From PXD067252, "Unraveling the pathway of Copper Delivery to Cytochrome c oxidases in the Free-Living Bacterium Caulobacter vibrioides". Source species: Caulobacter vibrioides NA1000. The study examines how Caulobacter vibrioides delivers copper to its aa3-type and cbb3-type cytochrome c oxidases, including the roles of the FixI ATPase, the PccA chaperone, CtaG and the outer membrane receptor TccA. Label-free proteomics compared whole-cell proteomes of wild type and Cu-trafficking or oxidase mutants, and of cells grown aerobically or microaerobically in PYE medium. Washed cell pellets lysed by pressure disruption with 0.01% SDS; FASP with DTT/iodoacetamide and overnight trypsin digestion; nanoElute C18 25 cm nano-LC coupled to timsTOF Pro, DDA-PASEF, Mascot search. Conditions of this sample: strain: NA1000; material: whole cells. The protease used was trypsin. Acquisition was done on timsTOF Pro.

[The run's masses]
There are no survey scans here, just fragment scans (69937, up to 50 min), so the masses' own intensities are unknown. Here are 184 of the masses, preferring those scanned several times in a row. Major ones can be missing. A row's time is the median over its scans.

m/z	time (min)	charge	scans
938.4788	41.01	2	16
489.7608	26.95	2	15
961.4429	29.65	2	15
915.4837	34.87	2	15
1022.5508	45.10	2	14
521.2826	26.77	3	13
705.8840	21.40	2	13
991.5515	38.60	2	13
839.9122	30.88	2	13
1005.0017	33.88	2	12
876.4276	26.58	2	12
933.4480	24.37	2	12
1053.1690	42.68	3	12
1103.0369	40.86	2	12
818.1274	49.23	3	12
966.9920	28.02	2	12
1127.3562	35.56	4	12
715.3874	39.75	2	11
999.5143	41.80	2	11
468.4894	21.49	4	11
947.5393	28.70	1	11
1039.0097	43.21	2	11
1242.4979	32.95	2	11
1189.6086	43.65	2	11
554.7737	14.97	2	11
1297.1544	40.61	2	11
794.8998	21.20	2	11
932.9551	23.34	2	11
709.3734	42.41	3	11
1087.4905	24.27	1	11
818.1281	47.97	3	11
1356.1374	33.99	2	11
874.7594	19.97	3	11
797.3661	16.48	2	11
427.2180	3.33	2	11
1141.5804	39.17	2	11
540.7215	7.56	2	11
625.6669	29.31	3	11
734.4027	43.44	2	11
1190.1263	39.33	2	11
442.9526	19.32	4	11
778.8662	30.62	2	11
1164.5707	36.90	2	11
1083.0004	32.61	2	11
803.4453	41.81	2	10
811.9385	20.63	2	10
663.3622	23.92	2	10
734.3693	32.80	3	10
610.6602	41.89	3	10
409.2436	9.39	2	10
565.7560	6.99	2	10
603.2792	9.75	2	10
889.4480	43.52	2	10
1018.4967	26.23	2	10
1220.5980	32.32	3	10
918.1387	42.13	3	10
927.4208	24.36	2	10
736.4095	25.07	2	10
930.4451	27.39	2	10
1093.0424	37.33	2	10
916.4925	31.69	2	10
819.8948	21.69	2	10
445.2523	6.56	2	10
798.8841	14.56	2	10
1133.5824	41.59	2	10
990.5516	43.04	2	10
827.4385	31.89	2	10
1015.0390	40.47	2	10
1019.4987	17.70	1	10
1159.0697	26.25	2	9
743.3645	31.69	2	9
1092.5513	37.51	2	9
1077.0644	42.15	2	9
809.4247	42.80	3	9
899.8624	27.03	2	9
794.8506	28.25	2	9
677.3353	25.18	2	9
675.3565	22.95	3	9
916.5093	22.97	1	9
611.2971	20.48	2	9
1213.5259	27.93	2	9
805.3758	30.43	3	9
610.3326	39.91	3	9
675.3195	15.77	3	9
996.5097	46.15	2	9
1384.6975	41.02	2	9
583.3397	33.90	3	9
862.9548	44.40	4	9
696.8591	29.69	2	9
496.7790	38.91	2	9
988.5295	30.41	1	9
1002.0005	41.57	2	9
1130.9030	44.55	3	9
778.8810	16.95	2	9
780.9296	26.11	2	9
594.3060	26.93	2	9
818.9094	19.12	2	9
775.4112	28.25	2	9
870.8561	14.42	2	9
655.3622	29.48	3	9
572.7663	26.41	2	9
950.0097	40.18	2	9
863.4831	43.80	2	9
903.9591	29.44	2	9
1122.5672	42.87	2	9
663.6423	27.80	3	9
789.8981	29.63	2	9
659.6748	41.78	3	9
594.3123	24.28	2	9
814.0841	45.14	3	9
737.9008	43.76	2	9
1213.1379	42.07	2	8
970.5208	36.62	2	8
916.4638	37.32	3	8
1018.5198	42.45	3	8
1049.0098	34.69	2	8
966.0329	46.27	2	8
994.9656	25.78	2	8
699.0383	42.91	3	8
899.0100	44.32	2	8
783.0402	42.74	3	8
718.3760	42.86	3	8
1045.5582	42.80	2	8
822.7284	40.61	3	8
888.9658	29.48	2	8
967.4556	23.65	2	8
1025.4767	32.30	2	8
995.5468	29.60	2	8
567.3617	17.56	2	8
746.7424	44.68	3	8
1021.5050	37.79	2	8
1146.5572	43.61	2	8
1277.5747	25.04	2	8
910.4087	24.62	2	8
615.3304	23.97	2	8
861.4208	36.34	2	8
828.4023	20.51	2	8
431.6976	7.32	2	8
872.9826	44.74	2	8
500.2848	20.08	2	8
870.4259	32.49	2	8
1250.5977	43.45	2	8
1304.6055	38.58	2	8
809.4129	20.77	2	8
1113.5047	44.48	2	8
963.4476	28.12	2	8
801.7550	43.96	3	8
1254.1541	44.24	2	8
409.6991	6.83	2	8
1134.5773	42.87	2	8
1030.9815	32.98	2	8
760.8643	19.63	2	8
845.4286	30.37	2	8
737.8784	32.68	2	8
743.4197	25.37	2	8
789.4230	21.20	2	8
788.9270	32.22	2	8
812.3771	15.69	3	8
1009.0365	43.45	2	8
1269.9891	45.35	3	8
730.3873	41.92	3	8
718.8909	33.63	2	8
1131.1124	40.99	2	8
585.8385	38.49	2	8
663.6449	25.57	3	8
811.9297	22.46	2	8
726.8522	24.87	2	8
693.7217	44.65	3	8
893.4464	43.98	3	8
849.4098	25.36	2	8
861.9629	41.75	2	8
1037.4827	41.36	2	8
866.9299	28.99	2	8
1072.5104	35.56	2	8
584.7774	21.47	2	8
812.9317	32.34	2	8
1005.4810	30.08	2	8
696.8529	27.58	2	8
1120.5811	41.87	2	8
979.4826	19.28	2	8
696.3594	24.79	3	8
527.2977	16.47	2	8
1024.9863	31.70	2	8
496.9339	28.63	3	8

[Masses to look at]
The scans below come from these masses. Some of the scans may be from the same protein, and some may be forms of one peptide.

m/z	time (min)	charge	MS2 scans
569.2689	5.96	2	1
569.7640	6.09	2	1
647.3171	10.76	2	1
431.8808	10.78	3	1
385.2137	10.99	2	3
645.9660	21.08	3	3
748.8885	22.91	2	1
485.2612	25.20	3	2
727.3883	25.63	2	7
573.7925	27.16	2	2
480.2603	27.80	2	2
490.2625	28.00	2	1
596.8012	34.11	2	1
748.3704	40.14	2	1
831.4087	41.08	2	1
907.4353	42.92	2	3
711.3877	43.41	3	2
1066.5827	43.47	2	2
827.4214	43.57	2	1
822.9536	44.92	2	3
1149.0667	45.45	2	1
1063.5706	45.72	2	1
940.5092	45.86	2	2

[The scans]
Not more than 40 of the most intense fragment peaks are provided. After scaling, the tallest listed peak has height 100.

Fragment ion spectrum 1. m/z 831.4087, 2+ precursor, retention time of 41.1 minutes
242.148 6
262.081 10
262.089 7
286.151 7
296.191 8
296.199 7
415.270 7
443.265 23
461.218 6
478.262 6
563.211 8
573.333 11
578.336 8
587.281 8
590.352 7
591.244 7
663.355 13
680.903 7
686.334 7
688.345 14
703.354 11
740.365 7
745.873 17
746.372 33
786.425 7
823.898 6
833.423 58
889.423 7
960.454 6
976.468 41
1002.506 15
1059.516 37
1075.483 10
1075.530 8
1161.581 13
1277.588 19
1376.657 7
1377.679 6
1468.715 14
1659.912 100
Sequence: VWVDSVGC[Carbamidomethyl]WAVVER [0.90]
Peak labels:
b2 286.151
y5 573.333
b5 587.281
y8 976.468
y9 1075.530
y11 1277.588
y12 1376.657

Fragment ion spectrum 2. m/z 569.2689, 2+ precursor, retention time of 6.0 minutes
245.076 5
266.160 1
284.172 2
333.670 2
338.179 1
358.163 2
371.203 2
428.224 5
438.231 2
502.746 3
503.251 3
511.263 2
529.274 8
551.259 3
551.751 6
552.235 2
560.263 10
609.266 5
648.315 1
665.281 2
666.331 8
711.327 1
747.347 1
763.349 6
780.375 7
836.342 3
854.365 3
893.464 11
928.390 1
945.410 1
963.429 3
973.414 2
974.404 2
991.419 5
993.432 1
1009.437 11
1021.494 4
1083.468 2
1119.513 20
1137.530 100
Sequence: DELNHTGSHK [0.99]
Peak labels:
b2 245.076
y2-H2O 266.160
y2 284.172
y6 2+ 333.670
b3 358.163
y3 371.203
y4 428.224
y8-H2O 2+ 438.231
y9-H2O 2+ 502.746
y9-H2O 2+ isotope 503.251
y5-H2O 511.263
y5 529.274
prec-H2O 2+ 560.263
b5 609.266
y6-H2O 648.315
y6 666.331
y7-NH3 763.349
y7 780.375
b8-H2O 836.342
b8 854.365
y8 893.464
a9 963.429
b9-H2O 973.414
b9-NH3 974.404
b9 991.419
prec 1137.530

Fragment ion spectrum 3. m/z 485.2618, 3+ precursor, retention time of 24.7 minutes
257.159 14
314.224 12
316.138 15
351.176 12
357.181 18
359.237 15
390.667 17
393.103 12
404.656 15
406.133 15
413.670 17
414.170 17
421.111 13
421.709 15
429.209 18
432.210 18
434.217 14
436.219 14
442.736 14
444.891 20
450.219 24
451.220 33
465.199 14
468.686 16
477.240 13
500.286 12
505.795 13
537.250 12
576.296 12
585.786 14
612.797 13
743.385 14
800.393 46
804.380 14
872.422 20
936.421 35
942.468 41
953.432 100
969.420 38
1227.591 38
Sequence: LIGVEAAGHGVSTDK [0.90]
Peak labels:
internal-GHGV 351.176
y4-H2O 432.210
y9 2+ 436.219
y4 450.219
y12 2+ 585.786
y8 800.393
y10 942.468
y13 1227.591

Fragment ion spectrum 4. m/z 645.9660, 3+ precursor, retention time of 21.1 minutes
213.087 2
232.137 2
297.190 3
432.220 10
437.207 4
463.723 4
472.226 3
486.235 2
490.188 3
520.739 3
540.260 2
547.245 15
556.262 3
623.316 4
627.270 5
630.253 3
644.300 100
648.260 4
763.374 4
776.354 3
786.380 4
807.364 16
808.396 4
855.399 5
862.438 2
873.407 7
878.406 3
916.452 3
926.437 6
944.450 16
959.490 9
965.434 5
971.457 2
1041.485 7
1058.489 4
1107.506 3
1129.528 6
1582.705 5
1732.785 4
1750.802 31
Sequence: NAPAKPNDYSAYPDAEGR [0.99]
Peak labels:
internal-PD 213.087
y2 232.137
internal-PAK 297.190
y4 432.220
b9 2+ 486.235
b10-H2O 2+ 520.739
y5 547.245
b11-H2O 2+ 556.262
internal-PAKPND 623.316
y6-NH3 627.270
y6 644.300
internal-PNDYSA 648.260
y7 807.364
b8 808.396
y8 878.406
y9 965.434
b9 971.457
b10 1058.489
b11 1129.528
y14 1582.705
y16-H2O 1732.785
y16 1750.802

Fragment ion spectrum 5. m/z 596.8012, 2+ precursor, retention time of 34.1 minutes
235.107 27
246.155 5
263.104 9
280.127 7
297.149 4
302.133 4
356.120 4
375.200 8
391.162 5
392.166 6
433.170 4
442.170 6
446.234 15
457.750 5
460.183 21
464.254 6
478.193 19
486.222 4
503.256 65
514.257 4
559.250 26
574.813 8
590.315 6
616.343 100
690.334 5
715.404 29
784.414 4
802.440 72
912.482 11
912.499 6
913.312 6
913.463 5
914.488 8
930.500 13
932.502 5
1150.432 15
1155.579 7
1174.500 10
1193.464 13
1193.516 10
Sequence: DFQSVIGAEAR [0.99]
Peak labels:
a2 235.107
y2 246.155
b2 263.104
y3 375.200
b3 391.162
y4 446.234
b4-H2O 460.183
b4 478.193
y5-NH3 486.222
y5 503.256
b5-H2O 559.250
y6 616.343
b6 690.334
y7 715.404
y8 802.440
y9-H2O 912.482
y9-NH3 913.463
y9 930.500

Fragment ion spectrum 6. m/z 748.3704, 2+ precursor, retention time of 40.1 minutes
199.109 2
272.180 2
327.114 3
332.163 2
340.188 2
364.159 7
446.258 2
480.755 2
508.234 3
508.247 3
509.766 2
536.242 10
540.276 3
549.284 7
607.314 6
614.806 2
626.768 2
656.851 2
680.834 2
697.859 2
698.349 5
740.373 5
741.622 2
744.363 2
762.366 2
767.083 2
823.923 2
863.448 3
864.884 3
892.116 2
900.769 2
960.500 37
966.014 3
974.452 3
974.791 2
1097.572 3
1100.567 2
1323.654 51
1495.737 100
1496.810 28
Sequence: TAPEHPEIMAMLR [0.75]
Peak labels:
internal-PEI 340.188
internal-PEH 364.159
y8 2+ 480.755
b5 536.242
y9-H2O 2+ 540.276
y9 2+ 549.284
y7 863.448
y8 960.500
y11 1323.654
prec 1495.737

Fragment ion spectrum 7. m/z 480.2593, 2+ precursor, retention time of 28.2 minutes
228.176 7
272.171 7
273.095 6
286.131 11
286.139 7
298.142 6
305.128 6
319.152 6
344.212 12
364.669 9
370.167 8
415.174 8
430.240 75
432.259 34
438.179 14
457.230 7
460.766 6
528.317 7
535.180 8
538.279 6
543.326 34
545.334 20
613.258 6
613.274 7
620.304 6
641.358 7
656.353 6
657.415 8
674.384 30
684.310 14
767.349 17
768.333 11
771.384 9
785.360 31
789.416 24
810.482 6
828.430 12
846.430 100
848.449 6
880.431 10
Sequence: IGDEILSGR [0.99]
Peak labels:
b3 286.139
y4 432.259
y5-NH3 528.317
y5 545.334
b6 641.358
y6 674.384
y7-H2O 771.384
y7 789.416
y8-H2O 828.430
y8 846.430

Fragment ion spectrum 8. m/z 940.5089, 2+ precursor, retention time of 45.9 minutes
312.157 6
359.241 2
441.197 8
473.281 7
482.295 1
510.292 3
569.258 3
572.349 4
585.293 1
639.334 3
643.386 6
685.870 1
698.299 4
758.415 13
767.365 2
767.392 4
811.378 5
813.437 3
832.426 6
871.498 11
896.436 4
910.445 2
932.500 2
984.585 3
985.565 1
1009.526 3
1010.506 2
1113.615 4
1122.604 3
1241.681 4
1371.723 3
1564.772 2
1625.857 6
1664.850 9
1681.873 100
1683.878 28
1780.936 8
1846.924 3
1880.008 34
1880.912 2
Sequence: VVPDVEQEIIDAVNALR [0.99]
Peak labels:
internal-VPD 312.157
y3 359.241
internal-PDVE 441.197
y4 473.281
a5 482.295
b5 510.292
internal-PDVEQ 569.258
y5 572.349
b6 639.334
y6 643.386
y12 2+ 685.870
internal-PDVEQE 698.299
y7 758.415
b7 767.392
y15-H2O 2+ 832.426
y8 871.498
b8 896.436
y9 984.585
b9 1009.526
y10 1113.615
b10 1122.604
y11 1241.681
y15-NH3 1664.850
y15 1681.873
y16 1780.936
prec 1880.008

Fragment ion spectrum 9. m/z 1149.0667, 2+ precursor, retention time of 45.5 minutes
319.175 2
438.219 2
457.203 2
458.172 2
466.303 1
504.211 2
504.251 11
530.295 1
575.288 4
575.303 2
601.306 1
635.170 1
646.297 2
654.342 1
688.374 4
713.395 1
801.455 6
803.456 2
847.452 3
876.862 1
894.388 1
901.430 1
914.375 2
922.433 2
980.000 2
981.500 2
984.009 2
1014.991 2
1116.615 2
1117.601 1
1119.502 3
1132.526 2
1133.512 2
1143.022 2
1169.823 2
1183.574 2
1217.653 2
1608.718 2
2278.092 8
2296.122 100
Sequence: no peptide assigned

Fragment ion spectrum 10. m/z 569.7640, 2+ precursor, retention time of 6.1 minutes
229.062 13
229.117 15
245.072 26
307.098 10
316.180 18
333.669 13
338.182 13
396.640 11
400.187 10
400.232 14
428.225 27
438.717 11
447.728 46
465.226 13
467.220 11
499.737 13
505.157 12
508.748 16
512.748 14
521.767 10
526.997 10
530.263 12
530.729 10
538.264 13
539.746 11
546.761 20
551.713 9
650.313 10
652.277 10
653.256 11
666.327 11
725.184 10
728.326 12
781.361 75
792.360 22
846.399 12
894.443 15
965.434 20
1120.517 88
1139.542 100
Sequence: DELN[Deamidated]HTGSHK [0.35]
Peak labels:
b2 245.072
y6 2+ 333.669
y4 428.225
y8-H2O 2+ 438.717
y8 2+ 447.728
y6 666.327
y7 781.361
y8 894.443

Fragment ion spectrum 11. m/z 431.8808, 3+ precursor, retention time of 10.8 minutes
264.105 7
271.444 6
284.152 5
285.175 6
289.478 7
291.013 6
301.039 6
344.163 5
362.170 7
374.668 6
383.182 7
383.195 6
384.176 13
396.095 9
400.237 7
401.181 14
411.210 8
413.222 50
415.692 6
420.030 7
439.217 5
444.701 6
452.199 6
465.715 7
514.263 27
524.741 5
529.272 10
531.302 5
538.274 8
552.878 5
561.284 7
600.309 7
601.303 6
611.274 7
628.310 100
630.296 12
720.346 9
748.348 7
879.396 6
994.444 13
Relative to scan 2, the neutral mass is about 156.10 Da heavier. Shared peaks include that scan's y5. Shifted by that mass: that scan's b2 to 401.181 (b3 here), b3 to 514.263 (b4 here).
Sequence: RDELNHTGSHK [0.90]
Peak labels:
b6-NH3 2+ 374.668
b6 2+ 383.182
b3 401.181
b4 514.263
y5 529.272
a5 600.309
b5-NH3 611.274
b5 628.310
b6-NH3 748.348

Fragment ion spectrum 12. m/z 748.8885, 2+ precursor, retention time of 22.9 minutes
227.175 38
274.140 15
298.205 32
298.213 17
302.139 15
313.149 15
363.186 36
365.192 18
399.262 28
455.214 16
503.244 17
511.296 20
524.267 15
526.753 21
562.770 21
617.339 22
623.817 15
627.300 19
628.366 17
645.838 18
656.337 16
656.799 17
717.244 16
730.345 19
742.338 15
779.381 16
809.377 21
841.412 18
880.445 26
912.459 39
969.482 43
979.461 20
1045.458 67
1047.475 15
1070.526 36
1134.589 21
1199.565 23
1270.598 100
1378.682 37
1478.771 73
Sequence: IIAETGAGQHGVATAT [0.99]
Peak labels:
b2 227.175
y3-H2O 274.140
b3 298.213
y4 363.186
internal-HGVA 365.192
y12-H2O 2+ 526.753
y14-NH3 2+ 627.300
y7 656.337
y9 841.412
y10 912.459
y11 969.482
y12 1070.526
b12 1134.589
y13 1199.565
y14 1270.598

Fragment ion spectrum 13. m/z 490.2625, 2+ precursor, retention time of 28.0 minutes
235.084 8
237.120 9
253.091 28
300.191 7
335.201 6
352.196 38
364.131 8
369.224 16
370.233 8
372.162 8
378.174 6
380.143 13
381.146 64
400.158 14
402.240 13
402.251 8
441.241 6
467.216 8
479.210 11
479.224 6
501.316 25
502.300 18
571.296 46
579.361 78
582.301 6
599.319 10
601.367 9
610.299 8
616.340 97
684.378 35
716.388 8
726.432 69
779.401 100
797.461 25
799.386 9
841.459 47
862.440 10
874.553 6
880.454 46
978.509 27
Sequence: VTYDVGLGR [0.95]
Peak labels:
internal-TYD 380.143
y4 402.251
b4 479.210
y5 501.316
y6-NH3 599.319
y6 616.340
y7 779.401
y8-H2O 862.440
y8 880.454
Probable second peptide in the scan: HDFPLPPR, charge 2, m/z 489.76; its peaks: b2 253.091, y3 369.224, b3 400.158, y5 579.361, b5 610.299, y6 726.432, y7 841.459

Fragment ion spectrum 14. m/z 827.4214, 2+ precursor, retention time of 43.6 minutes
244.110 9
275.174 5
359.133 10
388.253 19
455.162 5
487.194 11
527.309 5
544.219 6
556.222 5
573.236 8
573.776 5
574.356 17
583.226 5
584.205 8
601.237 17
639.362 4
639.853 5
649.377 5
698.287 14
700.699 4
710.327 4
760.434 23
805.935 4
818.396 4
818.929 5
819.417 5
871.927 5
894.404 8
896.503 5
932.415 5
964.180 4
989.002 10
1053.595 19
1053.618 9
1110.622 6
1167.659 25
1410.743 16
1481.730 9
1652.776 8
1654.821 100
Sequence: GWDQGGPPVWSVLAGK [0.99]
Peak labels:
b2 244.110
y3 275.174
b3 359.133
y4 388.253
b4 487.194
y10 2+ 527.309
b5 544.219
y6 574.356
b6-H2O 583.226
b6-NH3 584.205
b6 601.237
y13-H2O 2+ 639.362
y13-NH3 2+ 639.853
b7 698.287
y7 760.434
b9 894.404
y10 1053.618
y11 1110.622
y12 1167.659
y14 1410.743

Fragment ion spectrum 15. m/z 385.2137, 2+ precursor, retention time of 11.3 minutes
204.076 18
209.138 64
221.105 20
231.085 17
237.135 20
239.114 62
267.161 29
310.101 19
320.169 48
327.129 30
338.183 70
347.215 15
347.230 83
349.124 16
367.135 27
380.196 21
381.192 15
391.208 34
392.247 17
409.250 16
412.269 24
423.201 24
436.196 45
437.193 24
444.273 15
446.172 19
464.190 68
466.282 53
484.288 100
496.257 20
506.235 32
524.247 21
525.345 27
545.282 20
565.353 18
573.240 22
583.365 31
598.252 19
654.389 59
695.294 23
Sequence: DAVHTVK [0.98]
Peak labels:
internal-VHT 338.183
y3 347.230
b4 423.201
y4-H2O 466.282
y4 484.288
b5-H2O 506.235
b5 524.247
y5-H2O 565.353
y5 583.365
y6 654.389

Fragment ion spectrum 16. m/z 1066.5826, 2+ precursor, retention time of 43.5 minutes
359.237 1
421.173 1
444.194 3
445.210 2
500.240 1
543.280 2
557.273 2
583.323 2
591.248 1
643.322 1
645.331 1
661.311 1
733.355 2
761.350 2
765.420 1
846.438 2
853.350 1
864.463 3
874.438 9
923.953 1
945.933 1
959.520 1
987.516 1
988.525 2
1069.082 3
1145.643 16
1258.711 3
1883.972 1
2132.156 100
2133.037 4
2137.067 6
Sequence: LC[Carbamidomethyl]STLEGIIPALEPAHALAR [0.90]
Peak labels:
y3 359.237
b4-H2O 444.194
b5-H2O 557.273
a7 733.355
b7 761.350
a8 846.438
y8 864.463
b8 874.438
a9 959.520
b9 987.516
y11 1145.643
y12 1258.711
prec 2132.156

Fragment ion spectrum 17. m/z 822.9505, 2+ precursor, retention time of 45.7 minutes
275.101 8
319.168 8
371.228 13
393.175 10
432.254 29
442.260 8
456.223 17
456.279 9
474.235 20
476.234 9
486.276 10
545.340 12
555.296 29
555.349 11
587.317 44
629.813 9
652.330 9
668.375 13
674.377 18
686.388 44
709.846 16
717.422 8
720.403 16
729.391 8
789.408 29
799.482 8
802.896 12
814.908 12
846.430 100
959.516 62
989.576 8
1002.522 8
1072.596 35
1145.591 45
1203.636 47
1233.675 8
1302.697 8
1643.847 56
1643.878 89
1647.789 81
Compared with scan 7, the neutral mass is about 685.38 Da heavier. The peaks in common include scan 7's y4, y5, y6, y7 and y8.
Sequence: VTAAVMIIGDEILSGR [0.99]
Peak labels:
y3 319.168
internal-ILSG 371.228
y4 432.254
b5 442.260
y5 545.340
b6-H2O 555.296
b7-H2O 668.375
y6 674.377
b7 686.388
y7 789.408
b8 799.482
y8 846.430
y9 959.516
y10 1072.596
y11 1203.636
y12 1302.697

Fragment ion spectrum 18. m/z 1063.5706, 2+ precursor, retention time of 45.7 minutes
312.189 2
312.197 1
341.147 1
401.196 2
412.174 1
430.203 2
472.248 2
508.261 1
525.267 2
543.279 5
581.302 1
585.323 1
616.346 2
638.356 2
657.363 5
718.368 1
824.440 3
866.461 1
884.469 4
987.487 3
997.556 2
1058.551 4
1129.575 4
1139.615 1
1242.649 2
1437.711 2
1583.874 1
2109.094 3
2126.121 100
Sequence: TALDAALLDIAAYAHEQALR [0.90]
Peak labels:
b4 401.196
b5 472.248
b6-H2O 525.267
b6 543.279
y5 616.346
b7-H2O 638.356
y7 824.440
b9-H2O 866.461
b9 884.469
y8 987.487
b10 997.556
y9 1058.551
y10 1129.575
b12 1139.615
y11 1242.649
y14 1583.874
prec 2126.121

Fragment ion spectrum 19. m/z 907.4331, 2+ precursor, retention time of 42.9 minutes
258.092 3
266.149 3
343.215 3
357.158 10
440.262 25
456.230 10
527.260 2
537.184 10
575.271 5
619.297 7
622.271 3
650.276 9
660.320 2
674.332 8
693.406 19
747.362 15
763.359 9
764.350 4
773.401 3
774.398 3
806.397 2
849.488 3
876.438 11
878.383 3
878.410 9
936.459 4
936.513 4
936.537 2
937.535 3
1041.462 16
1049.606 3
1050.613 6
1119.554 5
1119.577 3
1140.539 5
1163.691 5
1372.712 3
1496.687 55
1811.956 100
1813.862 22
Sequence: FGLPC[Carbamidomethyl]VVYMGATDVER [0.90]
Peak labels:
internal-PC[Carbamidomethyl]V 357.158
internal-PC[Carbamidomethyl]VV 456.230
b5 575.271
y5 619.297
b6 674.332
y7 747.362
b7 773.401
y8 878.410
b8 936.459
y9 1041.462
y10 1140.539
y13 1496.687
prec 1813.862

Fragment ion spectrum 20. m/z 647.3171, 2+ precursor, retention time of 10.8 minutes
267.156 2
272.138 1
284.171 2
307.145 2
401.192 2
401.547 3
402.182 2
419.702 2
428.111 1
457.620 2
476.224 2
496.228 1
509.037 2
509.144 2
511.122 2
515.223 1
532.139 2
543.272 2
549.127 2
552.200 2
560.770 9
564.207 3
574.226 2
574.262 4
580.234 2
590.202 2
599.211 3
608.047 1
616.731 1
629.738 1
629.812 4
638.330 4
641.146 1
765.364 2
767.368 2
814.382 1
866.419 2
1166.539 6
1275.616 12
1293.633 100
Sequence: RDELNHTGSHK [0.90]
Peak labels:
b2 272.138
y2 284.171
b10 2+ 574.262
b6 765.364
b7 866.419
prec 1293.633

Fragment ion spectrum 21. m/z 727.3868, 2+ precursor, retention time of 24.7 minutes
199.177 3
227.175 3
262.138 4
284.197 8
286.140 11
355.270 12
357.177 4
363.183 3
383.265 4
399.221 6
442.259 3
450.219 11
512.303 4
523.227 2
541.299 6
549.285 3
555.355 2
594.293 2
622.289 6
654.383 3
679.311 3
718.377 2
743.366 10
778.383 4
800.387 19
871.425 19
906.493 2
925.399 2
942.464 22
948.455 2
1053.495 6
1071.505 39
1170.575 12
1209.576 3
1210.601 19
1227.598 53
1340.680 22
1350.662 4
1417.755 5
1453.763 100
The same neutral mass as scan 3, in a different charge state and at about the same time. Recurring here: scan 3's y4, y8, y10 and y13.
Sequence: LIGVEAAGHGVSTDK [0.99]
Peak labels:
a2 199.177
b2 227.175
y2 262.138
b3 284.197
internal-GVE 286.140
a4 355.270
internal-GVEA 357.177
y3 363.183
b4 383.265
internal-IGVE 399.221
y4 450.219
b5 512.303
y5 549.285
b7 654.383
prec-H2O 2+ 718.377
y7 743.366
y8 800.387
y9 871.425
y10 942.464
y11-H2O 1053.495
y11 1071.505
y12 1170.575
y13-H2O 1209.576
y13 1227.598
y14 1340.680
prec 1453.763

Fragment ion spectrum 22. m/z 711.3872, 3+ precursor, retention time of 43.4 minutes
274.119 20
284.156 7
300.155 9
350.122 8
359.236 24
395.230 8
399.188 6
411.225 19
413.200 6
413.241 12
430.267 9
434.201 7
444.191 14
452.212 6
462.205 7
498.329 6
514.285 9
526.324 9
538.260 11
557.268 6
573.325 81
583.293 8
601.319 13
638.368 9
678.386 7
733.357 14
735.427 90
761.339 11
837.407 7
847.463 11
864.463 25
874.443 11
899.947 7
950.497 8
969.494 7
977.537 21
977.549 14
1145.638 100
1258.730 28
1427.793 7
Same neutral mass as scan 16, at another charge and at about the same time. Recurring here: scan 16's b7, b8, y3, y8, y11 and y12.
Sequence: LC[Carbamidomethyl]STLEGIIPALEPAHALAR [0.99]
Peak labels:
b2 274.119
internal-LEG 300.155
y3 359.236
internal-PALE 411.225
internal-LEGI 413.241
b4-H2O 444.191
b4 462.205
b5-H2O 557.268
y11 2+ 573.325
y6 638.368
a7 733.357
y7 735.427
b7 761.339
y8 864.463
b8 874.443
b9-H2O 969.494
y9 977.549
y11 1145.638
y12 1258.730

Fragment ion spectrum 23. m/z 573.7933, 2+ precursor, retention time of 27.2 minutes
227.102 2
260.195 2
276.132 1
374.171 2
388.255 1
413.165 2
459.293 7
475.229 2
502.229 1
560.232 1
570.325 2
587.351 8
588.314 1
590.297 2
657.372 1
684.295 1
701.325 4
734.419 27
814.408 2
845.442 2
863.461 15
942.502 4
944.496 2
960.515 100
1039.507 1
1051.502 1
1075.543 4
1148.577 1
Sequence: ADPEFQAQLK [0.99]
Peak labels:
internal-PE 227.102
y2 260.195
internal-FQ 276.132
internal-PEF 374.171
y3 388.255
b4 413.165
y4 459.293
internal-FQAQ 475.229
internal-PEFQ 502.229
b5 560.232
y5-NH3 570.325
y5 587.351
internal-PEFQAQ 701.325
y6 734.419
y7 863.461
y8-H2O 942.502
y8 960.515
y9 1075.543

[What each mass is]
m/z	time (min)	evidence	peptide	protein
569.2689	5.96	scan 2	DELNHTGSHK	trpB
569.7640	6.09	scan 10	DELN[Deamidated]HTGSHK (only a guess)	trpB, if the peptide is right
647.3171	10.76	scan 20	RDELNHTGSHK	trpB
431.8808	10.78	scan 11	RDELNHTGSHK	trpB
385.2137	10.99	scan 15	DAVHTVK	shpA
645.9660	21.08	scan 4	NAPAKPNDYSAYPDAEGR	trpB
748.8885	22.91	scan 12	IIAETGAGQHGVATAT	trpB
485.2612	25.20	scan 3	LIGVEAAGHGVSTDK	trpB
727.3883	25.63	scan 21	LIGVEAAGHGVSTDK	trpB
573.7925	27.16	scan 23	ADPEFQAQLK	trpB
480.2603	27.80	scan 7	IGDEILSGR	Competence/damage-inducible protein CinA (A0A0H3CBF9)
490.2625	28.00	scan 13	VTYDVGLGR	Uncharacterized protein (A0A0H3CAU9)
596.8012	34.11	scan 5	DFQSVIGAEAR	trpB
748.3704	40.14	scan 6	TAPEHPEIMAMLR (uncertain)	Competence/damage-inducible protein CinA (A0A0H3CBF9), if the peptide is right
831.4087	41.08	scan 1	VWVDSVGC[Carbamidomethyl]WAVVER	Uncharacterized protein (A0A0H3CAU9)
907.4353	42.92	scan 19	FGLPC[Carbamidomethyl]VVYMGATDVER	trpB
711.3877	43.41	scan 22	LC[Carbamidomethyl]STLEGIIPALEPAHALAR	trpB
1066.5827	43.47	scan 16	LC[Carbamidomethyl]STLEGIIPALEPAHALAR	trpB
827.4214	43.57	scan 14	GWDQGGPPVWSVLAGK	Dienelactone hydrolase-related protein (A0A0H3C4G2)
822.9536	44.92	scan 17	VTAAVMIIGDEILSGR	Competence/damage-inducible protein CinA (A0A0H3CBF9)
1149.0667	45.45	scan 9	no label	-
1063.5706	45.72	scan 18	TALDAALLDIAAYAHEQALR	shpA
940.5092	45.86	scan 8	VVPDVEQEIIDAVNALR	Competence/damage-inducible protein CinA (A0A0H3CBF9)

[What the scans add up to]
- Scans 1 and 13: 2 peptides of Uncharacterized protein (CCNA_02565, A0A0H3CAU9). These scans cover residues 12-25 and 40-48 of its 183 residues.
- Scans 2, 3, 4, 5, 11, 12, 16, 19, 20, 21, 22 and 23: 9 peptides of Tryptophan synthase beta chain (trpB, P12290). These scans cover residues 2-19, 48-57, 89-99, 118-133, 138-153, 215-225, 264-278 and 350-369 of its 406 residues. Scan 10 may belong here too.
- Scans 7, 8 and 17: 3 peptides of Competence/damage-inducible protein CinA (CCNA_02756, A0A0H3CBF9). These scans cover residues 5-20 and 45-61 of its 252 residues. Scan 6 may belong here too.
- Scans 15 and 18: 2 peptides of Histidine phosphotransferase ShpA (shpA, A0A0H3C8T5). These scans cover residues 53-59 and 89-108 of its 112 residues.